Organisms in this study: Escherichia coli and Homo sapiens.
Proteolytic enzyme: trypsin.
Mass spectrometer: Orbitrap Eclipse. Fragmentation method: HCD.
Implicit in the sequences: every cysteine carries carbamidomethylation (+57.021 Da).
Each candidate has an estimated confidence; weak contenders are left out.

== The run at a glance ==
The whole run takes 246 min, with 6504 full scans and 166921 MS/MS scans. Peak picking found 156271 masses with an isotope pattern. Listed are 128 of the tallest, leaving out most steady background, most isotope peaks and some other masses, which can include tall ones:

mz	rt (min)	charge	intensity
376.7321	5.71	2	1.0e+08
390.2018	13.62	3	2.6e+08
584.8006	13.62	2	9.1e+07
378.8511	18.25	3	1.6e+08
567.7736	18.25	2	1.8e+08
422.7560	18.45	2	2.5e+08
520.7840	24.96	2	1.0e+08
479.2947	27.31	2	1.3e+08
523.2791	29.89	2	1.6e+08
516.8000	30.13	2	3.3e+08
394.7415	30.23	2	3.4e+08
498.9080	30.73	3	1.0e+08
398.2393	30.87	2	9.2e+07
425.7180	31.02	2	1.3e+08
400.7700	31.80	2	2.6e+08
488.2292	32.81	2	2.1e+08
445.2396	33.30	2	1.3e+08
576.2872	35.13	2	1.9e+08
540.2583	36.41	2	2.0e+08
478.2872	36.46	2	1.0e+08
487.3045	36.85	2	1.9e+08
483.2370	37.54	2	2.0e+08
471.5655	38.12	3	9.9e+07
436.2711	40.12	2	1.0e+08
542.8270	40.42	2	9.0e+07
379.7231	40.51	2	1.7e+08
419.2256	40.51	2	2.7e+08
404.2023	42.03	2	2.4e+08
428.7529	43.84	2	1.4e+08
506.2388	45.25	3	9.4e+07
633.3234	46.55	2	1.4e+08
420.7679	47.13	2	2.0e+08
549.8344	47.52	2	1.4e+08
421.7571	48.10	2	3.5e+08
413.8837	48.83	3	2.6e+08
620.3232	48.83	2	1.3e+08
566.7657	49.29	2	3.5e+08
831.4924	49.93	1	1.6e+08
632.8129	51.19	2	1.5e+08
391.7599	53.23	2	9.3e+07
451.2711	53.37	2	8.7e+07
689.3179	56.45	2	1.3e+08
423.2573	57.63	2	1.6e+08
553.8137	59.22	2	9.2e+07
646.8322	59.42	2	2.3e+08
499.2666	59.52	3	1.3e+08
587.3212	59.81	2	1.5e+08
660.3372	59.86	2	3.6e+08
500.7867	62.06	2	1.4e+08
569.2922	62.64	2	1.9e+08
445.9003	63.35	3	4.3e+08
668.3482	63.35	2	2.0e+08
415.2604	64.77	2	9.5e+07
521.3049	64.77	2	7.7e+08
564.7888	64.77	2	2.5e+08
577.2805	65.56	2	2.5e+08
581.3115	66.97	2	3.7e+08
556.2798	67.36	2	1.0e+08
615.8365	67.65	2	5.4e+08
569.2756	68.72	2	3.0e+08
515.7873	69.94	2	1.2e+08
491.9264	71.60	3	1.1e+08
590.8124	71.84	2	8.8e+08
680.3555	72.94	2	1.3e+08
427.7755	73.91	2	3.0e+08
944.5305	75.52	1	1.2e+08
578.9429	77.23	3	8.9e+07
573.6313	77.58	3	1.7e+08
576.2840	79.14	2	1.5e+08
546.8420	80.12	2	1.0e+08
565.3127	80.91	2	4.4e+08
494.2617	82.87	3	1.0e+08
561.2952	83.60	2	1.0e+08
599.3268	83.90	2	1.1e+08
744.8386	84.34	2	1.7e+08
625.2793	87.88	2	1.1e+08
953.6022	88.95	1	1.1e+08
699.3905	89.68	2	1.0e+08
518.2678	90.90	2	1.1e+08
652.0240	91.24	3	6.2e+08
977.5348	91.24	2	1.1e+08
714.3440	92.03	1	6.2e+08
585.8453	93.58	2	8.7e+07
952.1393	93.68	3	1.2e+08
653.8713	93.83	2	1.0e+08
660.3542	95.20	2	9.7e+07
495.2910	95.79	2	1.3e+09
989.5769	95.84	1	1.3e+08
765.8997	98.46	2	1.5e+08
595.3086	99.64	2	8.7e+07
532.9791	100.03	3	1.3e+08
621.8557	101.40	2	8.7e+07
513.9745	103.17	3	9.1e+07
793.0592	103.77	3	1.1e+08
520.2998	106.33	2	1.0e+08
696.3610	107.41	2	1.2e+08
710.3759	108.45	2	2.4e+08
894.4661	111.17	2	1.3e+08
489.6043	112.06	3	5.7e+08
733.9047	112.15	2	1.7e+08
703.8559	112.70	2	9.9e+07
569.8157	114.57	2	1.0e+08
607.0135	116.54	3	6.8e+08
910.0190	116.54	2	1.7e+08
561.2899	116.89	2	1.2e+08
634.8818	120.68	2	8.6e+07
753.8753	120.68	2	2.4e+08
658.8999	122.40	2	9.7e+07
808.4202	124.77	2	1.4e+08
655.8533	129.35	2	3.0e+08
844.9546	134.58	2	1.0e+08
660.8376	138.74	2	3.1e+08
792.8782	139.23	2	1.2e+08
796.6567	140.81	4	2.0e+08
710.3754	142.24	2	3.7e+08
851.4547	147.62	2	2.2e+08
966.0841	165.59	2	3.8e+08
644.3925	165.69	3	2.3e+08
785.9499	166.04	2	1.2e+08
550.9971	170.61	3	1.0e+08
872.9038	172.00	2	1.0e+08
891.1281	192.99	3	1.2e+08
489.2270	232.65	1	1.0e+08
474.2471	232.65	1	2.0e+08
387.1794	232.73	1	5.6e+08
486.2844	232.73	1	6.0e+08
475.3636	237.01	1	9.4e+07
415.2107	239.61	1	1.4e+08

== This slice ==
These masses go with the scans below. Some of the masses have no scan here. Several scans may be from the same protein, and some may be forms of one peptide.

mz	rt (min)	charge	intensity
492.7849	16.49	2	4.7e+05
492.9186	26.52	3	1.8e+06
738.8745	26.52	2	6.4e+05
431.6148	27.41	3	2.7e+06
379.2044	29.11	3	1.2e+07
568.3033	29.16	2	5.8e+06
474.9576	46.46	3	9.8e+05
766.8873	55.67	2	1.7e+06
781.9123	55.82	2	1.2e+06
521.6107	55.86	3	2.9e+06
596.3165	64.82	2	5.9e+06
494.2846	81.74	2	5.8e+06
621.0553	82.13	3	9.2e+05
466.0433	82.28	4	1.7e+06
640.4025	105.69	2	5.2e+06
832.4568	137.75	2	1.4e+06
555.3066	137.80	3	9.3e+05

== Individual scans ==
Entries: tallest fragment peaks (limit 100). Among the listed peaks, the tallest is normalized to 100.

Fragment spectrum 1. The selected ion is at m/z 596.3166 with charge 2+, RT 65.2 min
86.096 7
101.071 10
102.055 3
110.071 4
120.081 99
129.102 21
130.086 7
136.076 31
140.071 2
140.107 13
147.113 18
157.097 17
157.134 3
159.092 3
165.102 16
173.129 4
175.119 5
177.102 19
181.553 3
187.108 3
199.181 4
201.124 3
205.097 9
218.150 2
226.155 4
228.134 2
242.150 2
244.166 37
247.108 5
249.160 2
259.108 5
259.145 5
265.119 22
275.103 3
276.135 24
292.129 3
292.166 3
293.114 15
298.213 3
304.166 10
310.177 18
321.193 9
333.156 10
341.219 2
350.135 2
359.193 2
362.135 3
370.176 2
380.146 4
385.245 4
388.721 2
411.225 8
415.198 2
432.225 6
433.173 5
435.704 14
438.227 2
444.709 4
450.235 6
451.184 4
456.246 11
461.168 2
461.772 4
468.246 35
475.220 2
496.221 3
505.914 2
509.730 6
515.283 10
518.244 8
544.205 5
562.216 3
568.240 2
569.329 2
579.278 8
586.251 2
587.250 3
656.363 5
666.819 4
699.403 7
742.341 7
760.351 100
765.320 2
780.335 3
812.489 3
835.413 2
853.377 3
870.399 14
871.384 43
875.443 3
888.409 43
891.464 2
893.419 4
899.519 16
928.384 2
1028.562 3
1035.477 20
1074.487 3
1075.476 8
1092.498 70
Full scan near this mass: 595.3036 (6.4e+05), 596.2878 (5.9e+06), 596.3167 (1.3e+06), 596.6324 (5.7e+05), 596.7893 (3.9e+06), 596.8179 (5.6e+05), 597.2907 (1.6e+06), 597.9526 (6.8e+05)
Matched peaks: y1 +K at 147.113, y2 +P at 244.166, y3 +D at 359.193, y5 +GV at 515.283, y6 +K[Propionyl] at 699.403, y7 +L at 812.489, y8 +S at 899.519, y9 +E at 1028.562, b2 +YE at 293.114, b3 +S at 380.146, y1-H2O at 129.102, y1-NH3 at 130.086, y2-H2O at 226.155, b2-H2O at 275.103, b3-H2O at 362.135, b4-H2O at 475.220, a2 at 265.119, imm. L/I at 86.096, imm. E at 102.055, imm. Y at 136.076
Suggested sequence: YESLK[Propionyl]GVDPK
Posterior probability: 90%
Not ruled out: none in contention

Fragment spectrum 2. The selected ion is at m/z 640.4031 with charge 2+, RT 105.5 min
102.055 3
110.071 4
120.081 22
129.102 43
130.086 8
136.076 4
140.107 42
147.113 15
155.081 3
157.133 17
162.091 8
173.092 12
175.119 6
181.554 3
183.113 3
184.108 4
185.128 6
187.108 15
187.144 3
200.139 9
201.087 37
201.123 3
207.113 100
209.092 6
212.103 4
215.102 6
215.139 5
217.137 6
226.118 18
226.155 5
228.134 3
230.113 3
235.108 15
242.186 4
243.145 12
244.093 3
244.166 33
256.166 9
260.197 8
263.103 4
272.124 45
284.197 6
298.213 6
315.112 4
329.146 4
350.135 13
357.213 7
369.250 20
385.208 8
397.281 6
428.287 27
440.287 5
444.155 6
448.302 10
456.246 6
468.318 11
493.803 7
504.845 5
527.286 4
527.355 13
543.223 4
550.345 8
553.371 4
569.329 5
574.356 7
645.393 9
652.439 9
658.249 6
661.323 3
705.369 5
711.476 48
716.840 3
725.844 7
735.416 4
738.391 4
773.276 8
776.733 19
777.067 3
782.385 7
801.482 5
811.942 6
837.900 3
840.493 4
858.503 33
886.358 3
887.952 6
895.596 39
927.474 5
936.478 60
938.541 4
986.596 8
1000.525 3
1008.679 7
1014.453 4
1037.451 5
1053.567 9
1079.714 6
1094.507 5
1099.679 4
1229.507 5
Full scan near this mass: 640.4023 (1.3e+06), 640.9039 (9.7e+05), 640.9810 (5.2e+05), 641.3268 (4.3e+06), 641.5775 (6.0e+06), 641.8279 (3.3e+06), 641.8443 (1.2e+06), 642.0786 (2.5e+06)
Matched peaks: y1 +K at 147.113, y2 +P at 244.166, y3 +K[Propionyl] at 428.287, y4 +V at 527.355, y6 +AL at 711.476, y7 +K[Propionyl] at 895.596, y7++ at 448.302, y8 +I at 1008.679, y8++ at 504.845, y9 +A at 1079.714, b2 +AE at 201.087, b3 +A at 272.124, b4 +I at 385.208, b5 +K[Propionyl] at 569.329, y1-H2O at 129.102, y1-NH3 at 130.086, y2-H2O at 226.155, a2 at 173.092, a4 at 357.213, internal ALV at 284.197, internal AIK[Propionyl] at 369.250, internal LVK[Propionyl] at 397.281, internal AIK[Propionyl]A at 440.287, internal K[Propionyl]ALV at 468.318, imm. E at 102.055
Suggested sequence: AEAIK[Propionyl]ALVK[Propionyl]PK
Posterior probability: 90%
Not ruled out: none in contention

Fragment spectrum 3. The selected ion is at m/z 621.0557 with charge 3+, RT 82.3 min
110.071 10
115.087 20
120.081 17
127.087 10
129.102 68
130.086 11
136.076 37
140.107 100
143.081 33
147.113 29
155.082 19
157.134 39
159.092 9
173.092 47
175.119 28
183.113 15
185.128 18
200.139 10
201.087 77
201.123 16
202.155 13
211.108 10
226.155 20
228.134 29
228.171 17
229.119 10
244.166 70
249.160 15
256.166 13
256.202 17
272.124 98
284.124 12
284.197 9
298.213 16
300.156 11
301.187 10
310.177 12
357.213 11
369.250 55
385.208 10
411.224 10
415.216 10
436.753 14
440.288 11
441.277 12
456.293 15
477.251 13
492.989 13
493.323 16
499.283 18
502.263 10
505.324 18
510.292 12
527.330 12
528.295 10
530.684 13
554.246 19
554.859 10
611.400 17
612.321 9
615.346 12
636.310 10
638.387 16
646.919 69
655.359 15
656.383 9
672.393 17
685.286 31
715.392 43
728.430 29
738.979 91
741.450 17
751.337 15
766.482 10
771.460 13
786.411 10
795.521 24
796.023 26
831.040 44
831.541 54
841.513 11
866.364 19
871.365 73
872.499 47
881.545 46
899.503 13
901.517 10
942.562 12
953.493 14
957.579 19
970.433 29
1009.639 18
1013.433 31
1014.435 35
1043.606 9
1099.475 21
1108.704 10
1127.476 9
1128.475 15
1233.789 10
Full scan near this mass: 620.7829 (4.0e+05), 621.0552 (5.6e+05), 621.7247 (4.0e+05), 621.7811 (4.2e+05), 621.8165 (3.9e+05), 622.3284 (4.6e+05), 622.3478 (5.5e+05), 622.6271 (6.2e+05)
Against scan 2, the neutral mass is about 581.35 Da heavier. The peaks in common include that scan's b2, b3, b4, y1 and y2. Moved by the same mass, divided by the ion's charge: that scan's y3 to 1009.639 (y8 here), y4 to 1108.704 (y9 here), y7++ to 738.979 (y12++ here), y8++ to 795.521 (y13++ here).
Matched peaks: y1 +K at 147.113, y2 +P at 244.166, y7 at 881.545, y7++ at 441.277, y8 +K at 1009.639, y8++ at 505.324, y9 +V at 1108.704, y9++ at 554.859, y10++ +L at 611.400, y11++ +A at 646.919, y12++ +K[Propionyl] at 738.979, y13++ +I at 795.521, y13+++ at 530.684, y14++ +A at 831.040, b2 +AE at 201.087, b3 +A at 272.124, b4 +I at 385.208, y1-H2O at 129.102, y1-NH3 at 130.086, y2-H2O at 226.155, y5-H2O at 638.387, y6-H2O at 766.482, a2 at 173.092, a4 at 357.213, internal ALV at 284.197, internal AIK[Propionyl] at 369.250, internal AIK[Propionyl]A at 440.288, internal EVK[Propionyl]P at 510.292, y13++ isotope at 796.023, y14++ isotope at 831.541
Suggested sequence: AEAIK[Propionyl]ALVKPKEVK[Propionyl]PK
Posterior probability: 70%
Not ruled out: AEAIK[Propionyl]ALVKPK[Propionyl]EVKPK [20%]
The fragments leave the site open.

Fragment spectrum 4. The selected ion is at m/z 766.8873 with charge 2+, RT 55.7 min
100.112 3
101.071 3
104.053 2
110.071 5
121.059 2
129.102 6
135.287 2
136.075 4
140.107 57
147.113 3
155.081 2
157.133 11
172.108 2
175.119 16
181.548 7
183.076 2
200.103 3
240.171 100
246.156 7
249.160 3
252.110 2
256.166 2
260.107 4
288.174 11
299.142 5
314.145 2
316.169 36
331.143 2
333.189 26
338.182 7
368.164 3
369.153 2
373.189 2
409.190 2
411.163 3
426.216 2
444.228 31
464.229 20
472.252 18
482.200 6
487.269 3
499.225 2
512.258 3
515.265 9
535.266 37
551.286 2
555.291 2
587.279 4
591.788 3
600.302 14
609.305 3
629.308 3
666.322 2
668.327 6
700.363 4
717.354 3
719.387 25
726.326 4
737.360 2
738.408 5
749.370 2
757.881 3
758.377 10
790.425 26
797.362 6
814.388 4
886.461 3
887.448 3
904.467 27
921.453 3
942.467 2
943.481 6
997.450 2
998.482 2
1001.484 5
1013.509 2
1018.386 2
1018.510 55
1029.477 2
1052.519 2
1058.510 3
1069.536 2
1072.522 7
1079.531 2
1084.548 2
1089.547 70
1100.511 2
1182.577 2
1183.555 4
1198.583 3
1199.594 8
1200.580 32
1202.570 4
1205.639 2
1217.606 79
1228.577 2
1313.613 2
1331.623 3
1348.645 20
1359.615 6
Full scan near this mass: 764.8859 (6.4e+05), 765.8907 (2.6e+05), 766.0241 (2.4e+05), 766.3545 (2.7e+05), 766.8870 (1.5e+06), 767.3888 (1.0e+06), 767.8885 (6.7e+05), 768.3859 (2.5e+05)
Matched peaks: y1 +R at 175.119, y2 +A at 246.156, y3 +S at 333.189, y4 +M at 464.229, y5 +A at 535.266, y6 +K[Propionyl] at 719.387, y7 +A at 790.425, y8 +N at 904.467, y9 +N at 1018.510, y10 +A at 1089.547, y11 +Q at 1217.606, y11++ at 609.305, y12 +M at 1348.645, b2 +K[Propionyl]M at 316.169, b3 +Q at 444.228, b4 +A at 515.265, b5 +N at 629.308, b7 +NA at 814.388, b10 +K[Propionyl]AM at 1200.580, y8-H2O at 886.461, y8-NH3 at 887.448, y9-NH3 at 1001.484, y10-NH3 at 1072.522, y11-H2O at 1199.594, y11-H2O++ at 600.302, y12-NH3 at 1331.623, b2-NH3 at 299.142, b3-H2O at 426.216, b6-NH3 at 726.326, b7-NH3 at 797.362, b9-NH3 at 1052.519, b10-H2O at 1182.577, b10-NH3 at 1183.555, b10-H2O++ at 591.788, a1 at 157.133, a2 at 288.174, a4 at 487.269, parent-H2O++ at 757.881, parent-NH3++ at 758.377, internal QA-CO at 172.108, internal QA at 200.103, internal AK[Propionyl] at 256.166, internal MQ at 260.107, internal QAN at 314.145, internal MQA at 331.143, imm. Q at 101.071, imm. M at 104.053
Suggested sequence: K[Propionyl]MQANNAK[Propionyl]AMSAR
Posterior probability: 85%
Not ruled out: anything else [15%]

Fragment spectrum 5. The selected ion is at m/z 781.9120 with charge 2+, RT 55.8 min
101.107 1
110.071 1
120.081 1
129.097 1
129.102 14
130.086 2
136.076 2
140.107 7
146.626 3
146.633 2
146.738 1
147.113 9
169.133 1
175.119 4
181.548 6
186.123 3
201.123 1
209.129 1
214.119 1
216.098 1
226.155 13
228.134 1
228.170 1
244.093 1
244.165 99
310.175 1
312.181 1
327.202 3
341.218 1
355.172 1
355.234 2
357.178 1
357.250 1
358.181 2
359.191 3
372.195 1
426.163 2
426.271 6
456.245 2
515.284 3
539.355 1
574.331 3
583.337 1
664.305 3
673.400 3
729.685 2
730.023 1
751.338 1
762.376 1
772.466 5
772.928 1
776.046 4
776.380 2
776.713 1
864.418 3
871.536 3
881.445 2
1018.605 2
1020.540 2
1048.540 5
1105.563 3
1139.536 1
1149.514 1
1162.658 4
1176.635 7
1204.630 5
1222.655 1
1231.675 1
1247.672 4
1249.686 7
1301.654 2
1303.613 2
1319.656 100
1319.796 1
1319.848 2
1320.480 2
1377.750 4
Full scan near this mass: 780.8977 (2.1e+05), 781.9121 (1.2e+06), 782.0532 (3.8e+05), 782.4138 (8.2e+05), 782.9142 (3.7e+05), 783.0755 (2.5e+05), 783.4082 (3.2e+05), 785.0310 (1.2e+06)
Relative to scan 1, this peptide measures about 371.19 Da heavier. The peaks in common include scan 1's y1, y2, y3 and y5. Moved by the same mass: scan 1's b2 to 664.305 (b5 here), b3 to 751.338 (b6 here).
Matched peaks: y1 +K at 147.113, y2 +P at 244.165, y3 +D at 359.191, y5 +GV at 515.284, b2 +SQ at 216.098, b3 +R at 372.195, b5 +YE at 664.305, b6 +S at 751.338, b7 +L at 864.418, b8 +K[Propionyl] at 1048.540, b9 +G at 1105.563, b10 +V at 1204.630, b11 +D at 1319.656, y1-H2O at 129.102, y1-NH3 at 130.086, y2-H2O at 226.155, b3-NH3 at 355.172, b11-H2O at 1301.654, a8 at 1020.540, a10 at 1176.635, internal SL at 201.123, internal K[Propionyl]GV at 341.218, internal LK[Propionyl]G at 355.234, internal K[Propionyl]GVD at 456.245, imm. K at 101.107, imm. Y at 136.076
Suggested sequence: SQRYESLK[Propionyl]GVDPK
Posterior probability: 90%
Not ruled out: none in contention

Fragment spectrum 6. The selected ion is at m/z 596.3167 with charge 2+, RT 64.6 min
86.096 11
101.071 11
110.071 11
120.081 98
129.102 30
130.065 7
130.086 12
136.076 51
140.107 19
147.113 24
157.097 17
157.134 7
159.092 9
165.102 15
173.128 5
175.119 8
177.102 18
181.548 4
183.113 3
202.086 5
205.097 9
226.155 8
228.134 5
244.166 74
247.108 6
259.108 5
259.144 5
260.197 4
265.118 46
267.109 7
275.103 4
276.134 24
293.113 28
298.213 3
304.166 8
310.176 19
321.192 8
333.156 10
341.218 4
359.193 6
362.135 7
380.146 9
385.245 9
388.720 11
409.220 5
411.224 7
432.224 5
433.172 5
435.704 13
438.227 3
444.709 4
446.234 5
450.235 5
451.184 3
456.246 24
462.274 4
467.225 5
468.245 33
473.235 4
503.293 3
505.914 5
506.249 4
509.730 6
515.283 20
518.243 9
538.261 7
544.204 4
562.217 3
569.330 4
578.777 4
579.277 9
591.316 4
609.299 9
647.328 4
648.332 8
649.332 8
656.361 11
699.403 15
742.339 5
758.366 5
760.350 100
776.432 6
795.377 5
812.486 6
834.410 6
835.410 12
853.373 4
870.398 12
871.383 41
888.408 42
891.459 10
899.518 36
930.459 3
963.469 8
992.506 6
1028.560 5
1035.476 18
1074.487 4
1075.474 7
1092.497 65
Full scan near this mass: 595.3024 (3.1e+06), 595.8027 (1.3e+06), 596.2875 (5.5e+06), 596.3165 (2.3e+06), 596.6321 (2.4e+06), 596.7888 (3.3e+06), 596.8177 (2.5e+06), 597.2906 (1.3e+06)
The same precursor as scan 1. Shared peaks include that scan's y1, y2, y3, y5, y6, y7, y8 and y9.
Matched peaks: y1 +K at 147.113, y2 +P at 244.166, y3 +D at 359.193, y5 +GV at 515.283, y6 +K[Propionyl] at 699.403, y7 +L at 812.486, y8 +S at 899.518, y9 +E at 1028.560, b2 +YE at 293.113, b3 +S at 380.146, y1-H2O at 129.102, y1-NH3 at 130.086, y2-H2O at 226.155, b2-H2O at 275.103, b3-H2O at 362.135, b8-H2O at 930.459, a2 at 265.118, internal K[Propionyl]GV at 341.218, internal SLK[Propionyl] at 385.245, internal K[Propionyl]GVD at 456.246, imm. L/I at 86.096, imm. Y at 136.076
Suggested sequence: YESLK[Propionyl]GVDPK
Posterior probability: 90%
Not ruled out: none in contention

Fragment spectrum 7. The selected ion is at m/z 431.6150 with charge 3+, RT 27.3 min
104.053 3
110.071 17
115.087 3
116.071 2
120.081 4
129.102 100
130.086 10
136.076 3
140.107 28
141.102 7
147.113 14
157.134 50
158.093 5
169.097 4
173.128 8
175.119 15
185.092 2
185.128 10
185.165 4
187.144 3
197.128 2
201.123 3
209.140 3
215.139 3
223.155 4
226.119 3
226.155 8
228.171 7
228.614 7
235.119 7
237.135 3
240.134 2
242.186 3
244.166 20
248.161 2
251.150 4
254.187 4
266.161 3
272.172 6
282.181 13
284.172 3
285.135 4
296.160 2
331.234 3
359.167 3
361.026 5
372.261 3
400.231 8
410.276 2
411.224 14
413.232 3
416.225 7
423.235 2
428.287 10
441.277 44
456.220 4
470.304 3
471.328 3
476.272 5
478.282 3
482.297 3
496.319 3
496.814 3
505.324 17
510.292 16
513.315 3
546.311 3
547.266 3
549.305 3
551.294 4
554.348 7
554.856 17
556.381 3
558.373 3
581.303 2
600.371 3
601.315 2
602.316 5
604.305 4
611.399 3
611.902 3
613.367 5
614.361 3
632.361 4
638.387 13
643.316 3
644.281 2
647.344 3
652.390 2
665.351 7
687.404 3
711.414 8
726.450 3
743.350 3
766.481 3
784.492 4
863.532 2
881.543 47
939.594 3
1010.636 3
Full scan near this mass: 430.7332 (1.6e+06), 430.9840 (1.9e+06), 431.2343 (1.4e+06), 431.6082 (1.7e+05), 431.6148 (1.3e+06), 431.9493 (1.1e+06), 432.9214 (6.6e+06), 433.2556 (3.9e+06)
Matched peaks: y1 +K at 147.113, y2 +P at 244.166, y3 +K at 372.261, y4 +V at 471.328, y5 +E at 600.371, y6 +K[Propionyl] at 784.492, y7 +P at 881.543, y7++ at 441.277, y8++ +K at 505.324, y9++ +V at 554.856, y10++ +L at 611.399, b2 +AL at 185.128, y1-H2O at 129.102, y1-NH3 at 130.086, y2-H2O at 226.155, y6-H2O at 766.481, y7-H2O at 863.532, y8-H2O++ at 496.319, y8-NH3++ at 496.814, a2 at 157.134, internal KPK[Propionyl] at 410.276, internal PK[Propionyl]E at 411.224, internal PK[Propionyl]EV at 510.292, internal PK[Propionyl]EVK at 638.387, y10++ isotope at 611.902
Suggested sequence: ALVKPK[Propionyl]EVKPK
Posterior probability: 55%
Not ruled out: ALVKPKEVK[Propionyl]PK [35%]
The fragments leave the site open.

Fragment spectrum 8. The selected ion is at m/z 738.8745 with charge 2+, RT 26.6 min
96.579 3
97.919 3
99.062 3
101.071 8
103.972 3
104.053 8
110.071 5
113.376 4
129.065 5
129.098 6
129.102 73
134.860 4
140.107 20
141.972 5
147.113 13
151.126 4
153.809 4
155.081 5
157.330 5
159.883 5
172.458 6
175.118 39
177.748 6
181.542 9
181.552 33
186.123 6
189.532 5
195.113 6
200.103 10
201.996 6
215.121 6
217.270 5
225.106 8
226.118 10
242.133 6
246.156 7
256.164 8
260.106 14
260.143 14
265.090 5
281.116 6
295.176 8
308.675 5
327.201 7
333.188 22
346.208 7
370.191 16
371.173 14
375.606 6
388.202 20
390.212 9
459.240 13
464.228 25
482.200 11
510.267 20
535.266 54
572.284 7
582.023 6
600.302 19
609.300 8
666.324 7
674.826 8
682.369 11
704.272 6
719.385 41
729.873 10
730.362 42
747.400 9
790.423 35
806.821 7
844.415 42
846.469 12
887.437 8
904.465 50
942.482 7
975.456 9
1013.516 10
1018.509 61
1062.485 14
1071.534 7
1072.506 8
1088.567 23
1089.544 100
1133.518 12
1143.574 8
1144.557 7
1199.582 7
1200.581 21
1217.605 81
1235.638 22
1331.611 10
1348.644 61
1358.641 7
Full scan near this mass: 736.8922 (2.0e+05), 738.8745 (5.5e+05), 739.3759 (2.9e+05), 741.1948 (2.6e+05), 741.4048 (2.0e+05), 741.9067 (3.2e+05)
Compared with scan 4, the neutral mass is about 56.03 Da lighter. The peaks in common include that scan's y6, y7, y8, y9, y10, y11, y11++ and y12. Moved by the same mass: that scan's b2 to 260.143, b3 to 388.202, b4 to 459.240, b10 to 1144.557.
Matched peaks: y1 +R at 175.118, y2 +A at 246.156, y3 +S at 333.188, y4 +M at 464.228, y5 +A at 535.266, y6 +K[Propionyl] at 719.385, y7 +A at 790.423, y8 +N at 904.465, y9 +N at 1018.509, y10 +A at 1089.544, y11 +Q at 1217.605, y11++ at 609.300, y12 +M at 1348.644, y12++ at 674.826, b2 +KM at 260.143, b3 +Q at 388.202, b4 +A at 459.240, b8 at 942.482, b9 +A at 1013.516, b10 +M at 1144.557, y8-NH3 at 887.437, y10-H2O at 1071.534, y11-NH3 at 1200.581, y11-H2O++ at 600.302, y12-NH3 at 1331.611, b2-H2O at 242.133, b3-H2O at 370.191, b3-NH3 at 371.173, parent-H2O++ at 729.873, parent-NH3++ at 730.362, internal QA at 200.103, internal AK[Propionyl] at 256.164, internal MQ at 260.106, internal AK[Propionyl]A at 327.201, imm. Q at 101.071, imm. M at 104.053
Suggested sequence: KMQANNAK[Propionyl]AMSAR
Posterior probability: 90%
Not ruled out: none in contention

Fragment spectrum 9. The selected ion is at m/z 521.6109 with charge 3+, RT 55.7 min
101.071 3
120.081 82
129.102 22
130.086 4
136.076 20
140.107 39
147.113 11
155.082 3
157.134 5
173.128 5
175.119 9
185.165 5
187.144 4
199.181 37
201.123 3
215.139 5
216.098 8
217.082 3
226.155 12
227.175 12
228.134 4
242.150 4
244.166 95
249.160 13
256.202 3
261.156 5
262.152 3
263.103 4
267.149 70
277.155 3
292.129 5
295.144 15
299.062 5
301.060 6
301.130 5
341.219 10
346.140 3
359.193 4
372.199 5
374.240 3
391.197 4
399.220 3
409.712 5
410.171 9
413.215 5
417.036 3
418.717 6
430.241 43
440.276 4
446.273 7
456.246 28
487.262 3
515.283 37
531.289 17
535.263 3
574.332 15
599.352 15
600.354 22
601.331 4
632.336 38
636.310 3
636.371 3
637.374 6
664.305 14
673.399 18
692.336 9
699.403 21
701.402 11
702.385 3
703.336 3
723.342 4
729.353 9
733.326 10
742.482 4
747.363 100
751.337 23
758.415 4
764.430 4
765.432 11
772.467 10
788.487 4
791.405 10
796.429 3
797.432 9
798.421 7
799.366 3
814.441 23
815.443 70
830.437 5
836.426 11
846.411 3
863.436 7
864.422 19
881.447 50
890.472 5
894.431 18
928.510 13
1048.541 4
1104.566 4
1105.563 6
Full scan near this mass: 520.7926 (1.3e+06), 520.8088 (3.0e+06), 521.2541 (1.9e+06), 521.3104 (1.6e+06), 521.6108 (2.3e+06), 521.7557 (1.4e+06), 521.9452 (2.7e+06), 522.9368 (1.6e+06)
Same neutral mass as scan 5, in a different charge state and at about the same time. Recurring here: that scan's b6, b7, b8, b9, y1, y2, y3 and y5.
Matched peaks: y1 +K at 147.113, y2 +P at 244.166, y3 +D at 359.193, y5 +GV at 515.283, y6 +K[Propionyl] at 699.403, b2 +SQ at 216.098, b3 +R at 372.199, b4 +Y at 535.263, b5 +E at 664.305, b6 +S at 751.337, b7 +L at 864.422, b8 +K[Propionyl] at 1048.541, b9 +G at 1105.563, y1-H2O at 129.102, y1-NH3 at 130.086, y2-H2O at 226.155, b6-H2O at 733.326, b7-H2O at 846.411, a5 at 636.310, a6 at 723.342, a7 at 836.426, internal K[Propionyl]GV at 341.219, internal K[Propionyl]GVD at 456.246, imm. Q at 101.071, imm. Y at 136.076
Suggested sequence: SQRYESLK[Propionyl]GVDPK
Posterior probability: 90%
Not ruled out: none in contention

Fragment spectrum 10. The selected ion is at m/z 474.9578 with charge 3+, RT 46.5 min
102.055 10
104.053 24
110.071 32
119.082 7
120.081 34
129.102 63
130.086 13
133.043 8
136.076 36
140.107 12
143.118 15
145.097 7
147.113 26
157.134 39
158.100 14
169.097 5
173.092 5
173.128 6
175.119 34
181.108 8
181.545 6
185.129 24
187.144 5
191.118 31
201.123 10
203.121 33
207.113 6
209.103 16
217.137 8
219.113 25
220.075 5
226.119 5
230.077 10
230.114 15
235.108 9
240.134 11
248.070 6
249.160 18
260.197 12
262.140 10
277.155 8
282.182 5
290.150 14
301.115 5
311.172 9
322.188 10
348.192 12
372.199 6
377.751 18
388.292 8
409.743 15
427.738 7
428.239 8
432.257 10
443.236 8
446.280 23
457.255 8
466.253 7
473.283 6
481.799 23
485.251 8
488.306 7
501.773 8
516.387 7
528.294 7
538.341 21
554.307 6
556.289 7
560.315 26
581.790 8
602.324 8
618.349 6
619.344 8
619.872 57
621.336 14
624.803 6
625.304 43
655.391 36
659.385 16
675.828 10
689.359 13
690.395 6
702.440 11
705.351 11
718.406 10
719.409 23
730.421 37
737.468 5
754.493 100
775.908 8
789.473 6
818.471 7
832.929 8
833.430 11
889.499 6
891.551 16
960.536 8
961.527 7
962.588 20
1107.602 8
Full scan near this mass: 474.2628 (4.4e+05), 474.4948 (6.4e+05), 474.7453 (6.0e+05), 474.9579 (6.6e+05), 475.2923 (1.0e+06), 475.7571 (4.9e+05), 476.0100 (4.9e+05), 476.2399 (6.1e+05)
Matched peaks: y1 +R at 175.119, y6 at 754.493, y6++ at 377.751, y7 +H at 891.551, y7++ at 446.280, y8 +A at 962.588, y8++ at 481.799, y9++ +I at 538.341, y10++ +Y at 619.872, y11++ +A at 655.391, b2 +LA at 185.129, b3 +Y at 348.192, y6-NH3 at 737.468, y8-NH3++ at 473.283, a2 at 157.134, internal IAH at 322.188, internal YIAH at 485.251, imm. H at 110.071, imm. Y at 136.076
Suggested sequence: LAYIAHPKLGK[Propionyl]R
Posterior probability: 45%
Not ruled out: LAYIAHPK[Propionyl]LGKR [40%]; anything else [15%]
The fragments leave the site open.

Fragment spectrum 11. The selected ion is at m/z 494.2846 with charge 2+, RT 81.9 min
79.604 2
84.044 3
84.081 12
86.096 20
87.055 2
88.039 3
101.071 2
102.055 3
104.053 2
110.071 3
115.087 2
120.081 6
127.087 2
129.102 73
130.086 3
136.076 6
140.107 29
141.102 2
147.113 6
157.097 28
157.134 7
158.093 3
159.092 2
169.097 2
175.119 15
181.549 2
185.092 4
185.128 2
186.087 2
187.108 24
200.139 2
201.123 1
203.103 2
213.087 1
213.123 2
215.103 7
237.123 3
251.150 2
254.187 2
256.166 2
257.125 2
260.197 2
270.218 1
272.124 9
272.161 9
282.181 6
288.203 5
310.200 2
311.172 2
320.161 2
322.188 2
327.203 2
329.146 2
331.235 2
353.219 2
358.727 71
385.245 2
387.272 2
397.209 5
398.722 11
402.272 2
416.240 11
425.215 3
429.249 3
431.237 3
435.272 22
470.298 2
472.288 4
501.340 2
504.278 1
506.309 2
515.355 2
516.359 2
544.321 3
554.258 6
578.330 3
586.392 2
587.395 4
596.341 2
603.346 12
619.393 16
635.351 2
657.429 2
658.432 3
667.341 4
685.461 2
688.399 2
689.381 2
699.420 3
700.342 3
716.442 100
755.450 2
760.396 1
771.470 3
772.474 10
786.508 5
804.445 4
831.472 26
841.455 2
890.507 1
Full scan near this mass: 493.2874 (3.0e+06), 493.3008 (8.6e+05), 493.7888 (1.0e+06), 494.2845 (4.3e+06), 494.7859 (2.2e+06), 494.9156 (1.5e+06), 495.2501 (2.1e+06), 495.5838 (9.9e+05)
Matched peaks: y1 +R at 175.119, y2 +L at 288.203, y3 +F at 435.272, y4 +K[Propionyl] at 619.393, y4++ at 310.200, y5 +P at 716.442, y5++ at 358.727, y6 +D at 831.472, y6++ at 416.240, b2 +GV at 157.097, b3 +D at 272.124, y1-NH3 at 158.093, y5-NH3 at 699.420, a2 at 129.102, internal DP-CO at 185.092, internal VD-CO at 187.108, internal DP at 213.087, internal VD at 215.103, internal PK[Propionyl]-CO at 254.187, internal PK[Propionyl] at 282.181, internal DPK[Propionyl] at 397.209, internal PK[Propionyl]F at 429.249, imm. L/I at 86.096, imm. D at 88.039, imm. F at 120.081
Suggested sequence: GVDPK[Propionyl]FLR
Posterior probability: 90%
Not ruled out: none in contention

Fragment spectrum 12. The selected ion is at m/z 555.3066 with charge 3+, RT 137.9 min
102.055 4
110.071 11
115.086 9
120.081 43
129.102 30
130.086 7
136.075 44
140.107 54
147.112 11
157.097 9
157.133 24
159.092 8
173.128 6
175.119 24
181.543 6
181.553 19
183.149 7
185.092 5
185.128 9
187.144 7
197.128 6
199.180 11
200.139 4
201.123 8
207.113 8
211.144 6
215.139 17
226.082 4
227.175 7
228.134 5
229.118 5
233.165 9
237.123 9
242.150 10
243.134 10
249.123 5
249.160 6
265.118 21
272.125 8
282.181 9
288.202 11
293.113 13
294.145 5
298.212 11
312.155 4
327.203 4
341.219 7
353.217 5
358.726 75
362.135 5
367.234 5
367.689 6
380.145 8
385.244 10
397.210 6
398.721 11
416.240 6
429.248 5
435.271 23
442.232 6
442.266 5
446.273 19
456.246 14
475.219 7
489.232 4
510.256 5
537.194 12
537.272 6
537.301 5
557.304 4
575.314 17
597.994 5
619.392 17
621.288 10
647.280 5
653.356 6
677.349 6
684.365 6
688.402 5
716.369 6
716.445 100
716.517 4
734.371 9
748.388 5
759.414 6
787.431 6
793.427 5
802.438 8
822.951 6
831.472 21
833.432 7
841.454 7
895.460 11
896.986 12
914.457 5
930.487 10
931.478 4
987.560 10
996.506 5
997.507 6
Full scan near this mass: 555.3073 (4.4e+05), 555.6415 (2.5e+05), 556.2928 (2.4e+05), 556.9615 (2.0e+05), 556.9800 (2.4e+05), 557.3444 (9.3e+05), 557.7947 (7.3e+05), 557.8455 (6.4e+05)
Compared with scan 6, the neutral mass is about 472.28 Da heavier. Shared peaks include that scan's b2 and b3. Moved by the same mass: that scan's y1 to 619.392 (y4 here), y2 to 716.445 (y5 here), y3 to 831.472 (y6 here), y5 to 987.560 (y8 here).
Matched peaks: y1 +R at 175.119, y2 +L at 288.202, y3 +F at 435.271, y4 +K[Propionyl] at 619.392, y5 +P at 716.445, y5++ at 358.726, y6 +D at 831.472, y6++ at 416.240, y8 +GV at 987.560, b2 +YE at 293.113, b3 +S at 380.145, b5 +LK[Propionyl] at 677.349, b6 +G at 734.371, b6++ at 367.689, b7 +V at 833.432, b3-H2O at 362.135, b4-H2O at 475.219, a2 at 265.118, internal GV-CO at 129.102, internal GV at 157.097, internal SL-CO at 173.128, internal SL at 201.123, internal K[Propionyl]G at 242.150, internal GVD at 272.125, internal PK[Propionyl] at 282.181, internal LK[Propionyl] at 298.212, internal VDP at 312.155, internal K[Propionyl]GV at 341.219, internal SLK[Propionyl]-H2O at 367.234, internal SLK[Propionyl] at 385.244, internal DPK[Propionyl] at 397.210, internal PK[Propionyl]F at 429.248, internal SLK[Propionyl]G at 442.266, internal K[Propionyl]GVD at 456.246, imm. E at 102.055, imm. F at 120.081, imm. Y at 136.075
Suggested sequence: YESLK[Propionyl]GVDPK[Propionyl]FLR
Posterior probability: 90%
Not ruled out: none in contention

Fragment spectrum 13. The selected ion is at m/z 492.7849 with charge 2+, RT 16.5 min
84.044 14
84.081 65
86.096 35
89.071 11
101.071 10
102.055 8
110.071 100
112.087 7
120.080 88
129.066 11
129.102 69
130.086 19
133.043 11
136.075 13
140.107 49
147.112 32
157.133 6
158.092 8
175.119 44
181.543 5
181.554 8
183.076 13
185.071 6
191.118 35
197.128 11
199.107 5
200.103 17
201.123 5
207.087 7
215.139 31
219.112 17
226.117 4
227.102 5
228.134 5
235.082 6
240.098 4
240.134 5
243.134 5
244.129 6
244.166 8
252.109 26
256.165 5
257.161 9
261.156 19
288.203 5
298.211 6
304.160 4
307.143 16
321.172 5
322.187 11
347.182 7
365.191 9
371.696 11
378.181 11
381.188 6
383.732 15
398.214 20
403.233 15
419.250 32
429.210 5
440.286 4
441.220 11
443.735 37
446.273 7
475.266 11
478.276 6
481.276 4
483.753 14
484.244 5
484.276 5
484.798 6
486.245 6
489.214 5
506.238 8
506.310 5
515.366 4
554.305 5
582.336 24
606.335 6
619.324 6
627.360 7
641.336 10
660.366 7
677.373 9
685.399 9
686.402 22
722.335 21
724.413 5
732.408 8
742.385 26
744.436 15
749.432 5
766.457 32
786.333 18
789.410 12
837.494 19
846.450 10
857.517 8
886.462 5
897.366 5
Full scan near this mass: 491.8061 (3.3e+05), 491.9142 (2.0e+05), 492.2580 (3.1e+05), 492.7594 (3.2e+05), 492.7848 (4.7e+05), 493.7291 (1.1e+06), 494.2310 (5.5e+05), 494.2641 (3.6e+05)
Matched peaks: y1 +K at 147.112, y2 +N at 261.156, y3 +H at 398.214, y4 +K[Propionyl] at 582.336, y5 +K[Propionyl] at 766.457, y5++ at 383.732, y6 +A at 837.494, y6++ at 419.250, b2 +FA at 219.112, b3 +K[Propionyl] at 403.233, b5 +K[Propionyl]H at 724.413, y1-H2O at 129.102, y1-NH3 at 130.086, y2-NH3 at 244.129, y3-NH3 at 381.188, y5-NH3 at 749.432, a2 at 191.118, parent-NH3++ at 484.276, internal AK[Propionyl]K[Propionyl] at 440.286, internal K[Propionyl]K[Propionyl]H at 506.310, imm. K-NH3 at 84.081, imm. H at 110.071, imm. F at 120.080
Suggested sequence: FAK[Propionyl]K[Propionyl]HNK
Posterior probability: 90%
Not ruled out: none in contention

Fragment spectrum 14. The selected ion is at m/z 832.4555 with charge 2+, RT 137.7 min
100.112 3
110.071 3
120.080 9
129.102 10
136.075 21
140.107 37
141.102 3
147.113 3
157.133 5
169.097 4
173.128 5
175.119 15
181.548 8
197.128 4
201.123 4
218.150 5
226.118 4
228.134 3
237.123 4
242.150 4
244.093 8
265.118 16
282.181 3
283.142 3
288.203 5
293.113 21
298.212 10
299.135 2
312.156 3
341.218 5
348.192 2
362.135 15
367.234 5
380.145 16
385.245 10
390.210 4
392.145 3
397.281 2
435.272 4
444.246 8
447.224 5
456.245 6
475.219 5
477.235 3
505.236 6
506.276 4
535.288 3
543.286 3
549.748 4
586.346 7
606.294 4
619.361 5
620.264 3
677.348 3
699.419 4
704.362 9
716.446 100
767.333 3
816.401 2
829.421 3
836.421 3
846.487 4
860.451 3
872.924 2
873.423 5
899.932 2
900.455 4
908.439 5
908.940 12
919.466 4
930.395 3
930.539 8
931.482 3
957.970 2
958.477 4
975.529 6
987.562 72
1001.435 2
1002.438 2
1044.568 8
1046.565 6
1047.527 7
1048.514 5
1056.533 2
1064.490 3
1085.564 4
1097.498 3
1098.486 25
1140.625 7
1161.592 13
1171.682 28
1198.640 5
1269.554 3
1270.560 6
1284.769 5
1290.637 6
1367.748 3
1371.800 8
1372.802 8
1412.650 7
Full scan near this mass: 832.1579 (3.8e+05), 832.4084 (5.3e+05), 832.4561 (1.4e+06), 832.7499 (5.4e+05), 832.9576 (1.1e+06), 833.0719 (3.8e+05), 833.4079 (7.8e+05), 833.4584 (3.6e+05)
The same neutral mass as scan 12, at another charge and at about the same time. The peaks in common include scan 12's b2, b3, b5, y1, y2, y3, y5 and y8.
Matched peaks: y1 +R at 175.119, y2 +L at 288.203, y3 +F at 435.272, y5 +PK[Propionyl] at 716.446, y7 +VD at 930.539, y8 +G at 987.562, y9 +K[Propionyl] at 1171.682, y9++ at 586.346, y10 +L at 1284.769, y11 +S at 1371.800, b2 +YE at 293.113, b3 +S at 380.145, b5 +LK[Propionyl] at 677.348, y5-NH3 at 699.419, b3-H2O at 362.135, b4-H2O at 475.219, a2 at 265.118, internal SL-CO at 173.128, internal SL at 201.123, internal K[Propionyl]G at 242.150, internal PK[Propionyl] at 282.181, internal LK[Propionyl] at 298.212, internal VDP at 312.156, internal K[Propionyl]GV at 341.218, internal SLK[Propionyl]-H2O at 367.234, internal SLK[Propionyl] at 385.245, internal K[Propionyl]GVD at 456.245, imm. F at 120.080, imm. Y at 136.075, y11 isotope at 1372.802
Suggested sequence: YESLK[Propionyl]GVDPK[Propionyl]FLR
Posterior probability: 90%
Not ruled out: none in contention

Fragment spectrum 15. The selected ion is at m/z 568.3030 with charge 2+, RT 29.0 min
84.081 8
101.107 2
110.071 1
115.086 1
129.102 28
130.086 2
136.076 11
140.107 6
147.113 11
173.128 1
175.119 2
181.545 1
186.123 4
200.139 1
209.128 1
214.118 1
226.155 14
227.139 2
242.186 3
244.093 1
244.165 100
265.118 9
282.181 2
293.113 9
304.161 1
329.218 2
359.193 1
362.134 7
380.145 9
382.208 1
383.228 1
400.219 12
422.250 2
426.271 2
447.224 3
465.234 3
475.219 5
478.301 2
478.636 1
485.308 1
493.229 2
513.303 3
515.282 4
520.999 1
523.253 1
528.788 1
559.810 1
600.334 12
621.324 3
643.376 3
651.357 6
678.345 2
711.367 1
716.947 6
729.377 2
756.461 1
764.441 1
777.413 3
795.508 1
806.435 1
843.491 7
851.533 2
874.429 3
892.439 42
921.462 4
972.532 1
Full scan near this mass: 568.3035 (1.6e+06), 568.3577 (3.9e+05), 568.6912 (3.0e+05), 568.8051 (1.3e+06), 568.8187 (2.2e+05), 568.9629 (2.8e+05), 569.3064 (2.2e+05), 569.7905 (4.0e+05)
Relative to scan 1, this peptide measures about 56.03 Da lighter. Recurring here: that scan's b2, b3, y1, y2, y3 and y5. Shifted by that mass: that scan's y6 to 643.376, y7 to 756.461, y8 to 843.491, y9 to 972.532.
Matched peaks: y1 +K at 147.113, y2 +P at 244.165, y3 +D at 359.193, y5 +GV at 515.282, y6 +K at 643.376, y7 +L at 756.461, y8 +S at 843.491, y8++ at 422.250, y9 +E at 972.532, b2 +YE at 293.113, b3 +S at 380.145, b4 +L at 493.229, b5 +K at 621.324, b6 +G at 678.345, b7 +V at 777.413, b8 +D at 892.439, y1-H2O at 129.102, y1-NH3 at 130.086, y2-H2O at 226.155, y2-NH3 at 227.139, b3-H2O at 362.134, b4-H2O at 475.219, b8-H2O at 874.429, a2 at 265.118, a4 at 465.234, internal KG at 186.123, internal LK at 242.186, internal SLK at 329.218, internal KGVD at 400.219, imm. K-NH3 at 84.081, imm. K at 101.107, imm. Y at 136.076
Suggested sequence: YESLKGVDPK
Posterior probability: 99%
Not ruled out: none in contention

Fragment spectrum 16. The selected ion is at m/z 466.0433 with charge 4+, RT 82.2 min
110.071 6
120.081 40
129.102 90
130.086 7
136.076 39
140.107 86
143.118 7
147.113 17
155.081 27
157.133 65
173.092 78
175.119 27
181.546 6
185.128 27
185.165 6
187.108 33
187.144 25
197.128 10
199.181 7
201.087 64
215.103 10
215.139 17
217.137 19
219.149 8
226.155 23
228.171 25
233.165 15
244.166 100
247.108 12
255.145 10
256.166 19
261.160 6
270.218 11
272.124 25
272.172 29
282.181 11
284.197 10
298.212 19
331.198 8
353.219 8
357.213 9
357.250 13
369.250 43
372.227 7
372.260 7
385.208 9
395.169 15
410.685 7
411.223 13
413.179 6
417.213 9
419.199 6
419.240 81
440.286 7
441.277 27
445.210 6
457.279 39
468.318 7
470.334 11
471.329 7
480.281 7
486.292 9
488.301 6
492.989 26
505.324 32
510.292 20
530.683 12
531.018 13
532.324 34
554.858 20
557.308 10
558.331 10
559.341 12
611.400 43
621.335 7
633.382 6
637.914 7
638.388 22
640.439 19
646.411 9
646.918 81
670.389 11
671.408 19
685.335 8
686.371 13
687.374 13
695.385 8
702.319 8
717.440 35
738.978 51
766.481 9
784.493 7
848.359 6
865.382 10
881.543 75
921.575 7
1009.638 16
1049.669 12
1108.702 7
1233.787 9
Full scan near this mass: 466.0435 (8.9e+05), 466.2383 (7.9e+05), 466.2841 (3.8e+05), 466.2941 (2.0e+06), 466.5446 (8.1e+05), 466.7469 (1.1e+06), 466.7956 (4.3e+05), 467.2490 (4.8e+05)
Relative to scan 2, the neutral mass is about 581.35 Da heavier. The peaks in common include that scan's b2, b3, b4, y1 and y2. Moved by the same mass, divided by the ion's charge: scan 2's y3 to 1009.638 (y8 here), y4 to 1108.702 (y9 here), y7++ to 738.978 (y12++ here).
Matched peaks: y1 +K at 147.113, y2 +P at 244.166, y3 +K at 372.260, y4 +V at 471.329, y6 +K[Propionyl]E at 784.493, y7 +P at 881.543, y7++ at 441.277, y8 +K at 1009.638, y8++ at 505.324, y9 +V at 1108.702, y9++ at 554.858, y10++ +L at 611.400, y11++ +A at 646.918, y12++ +K[Propionyl] at 738.978, y12+++ at 492.989, y13+++ +I at 530.683, b2 +AE at 201.087, b3 +A at 272.124, b4 +I at 385.208, y1-H2O at 129.102, y1-NH3 at 130.086, y2-H2O at 226.155, y6-H2O at 766.481, y11-H2O++ at 637.914, a2 at 173.092, a4 at 357.213, internal ALV at 284.197, internal AIK[Propionyl] at 369.250, internal PK[Propionyl]E at 411.223, internal AIK[Propionyl]A at 440.286, internal K[Propionyl]ALV at 468.318, internal PK[Propionyl]EV at 510.292, internal PK[Propionyl]EVK at 638.388, y13+++ isotope at 531.018
Suggested sequence: AEAIK[Propionyl]ALVKPK[Propionyl]EVKPK
Posterior probability: 65%
Not ruled out: AEAIK[Propionyl]ALVKPKEVK[Propionyl]PK [25%]
The fragments leave the site open.

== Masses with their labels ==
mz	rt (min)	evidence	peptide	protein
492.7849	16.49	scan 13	FAK[Propionyl]K[Propionyl]HNK	RPL29
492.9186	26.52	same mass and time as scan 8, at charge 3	KMQANNAK[Propionyl]AMSAR	RPL29
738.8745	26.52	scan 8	KMQANNAK[Propionyl]AMSAR	RPL29
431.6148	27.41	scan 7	ALVKPK[Propionyl]EVKPK (site uncertain)	RPL29
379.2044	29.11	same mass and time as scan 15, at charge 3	YESLKGVDPK	RPL29
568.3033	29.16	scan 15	YESLKGVDPK	RPL29
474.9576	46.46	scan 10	LAYIAHPKLGK[Propionyl]R (site uncertain)	RPL29
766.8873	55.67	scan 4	K[Propionyl]MQANNAK[Propionyl]AMSAR	RPL29
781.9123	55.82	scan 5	SQRYESLK[Propionyl]GVDPK	RPL29
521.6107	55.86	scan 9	SQRYESLK[Propionyl]GVDPK	RPL29
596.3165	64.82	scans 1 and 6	YESLK[Propionyl]GVDPK	RPL29
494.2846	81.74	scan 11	GVDPK[Propionyl]FLR	RPL29
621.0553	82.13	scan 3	AEAIK[Propionyl]ALVKPKEVK[Propionyl]PK (site uncertain)	RPL29
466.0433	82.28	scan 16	AEAIK[Propionyl]ALVKPK[Propionyl]EVKPK (site uncertain)	RPL29
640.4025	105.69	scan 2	AEAIK[Propionyl]ALVK[Propionyl]PK	RPL29
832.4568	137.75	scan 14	YESLK[Propionyl]GVDPK[Propionyl]FLR	RPL29
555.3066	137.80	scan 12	YESLK[Propionyl]GVDPK[Propionyl]FLR	RPL29

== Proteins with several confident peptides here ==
- Scans 1, 2, 3, 4, 5, 6, 7, 8, 9, 10, 11, 12, 13, 14, 15 and 16: 10 peptides of Large ribosomal subunit protein eL29 (RPL29, P47914). These scans cover residues 26-41, 45-51, 56-84 and 96-107 of its 159 residues.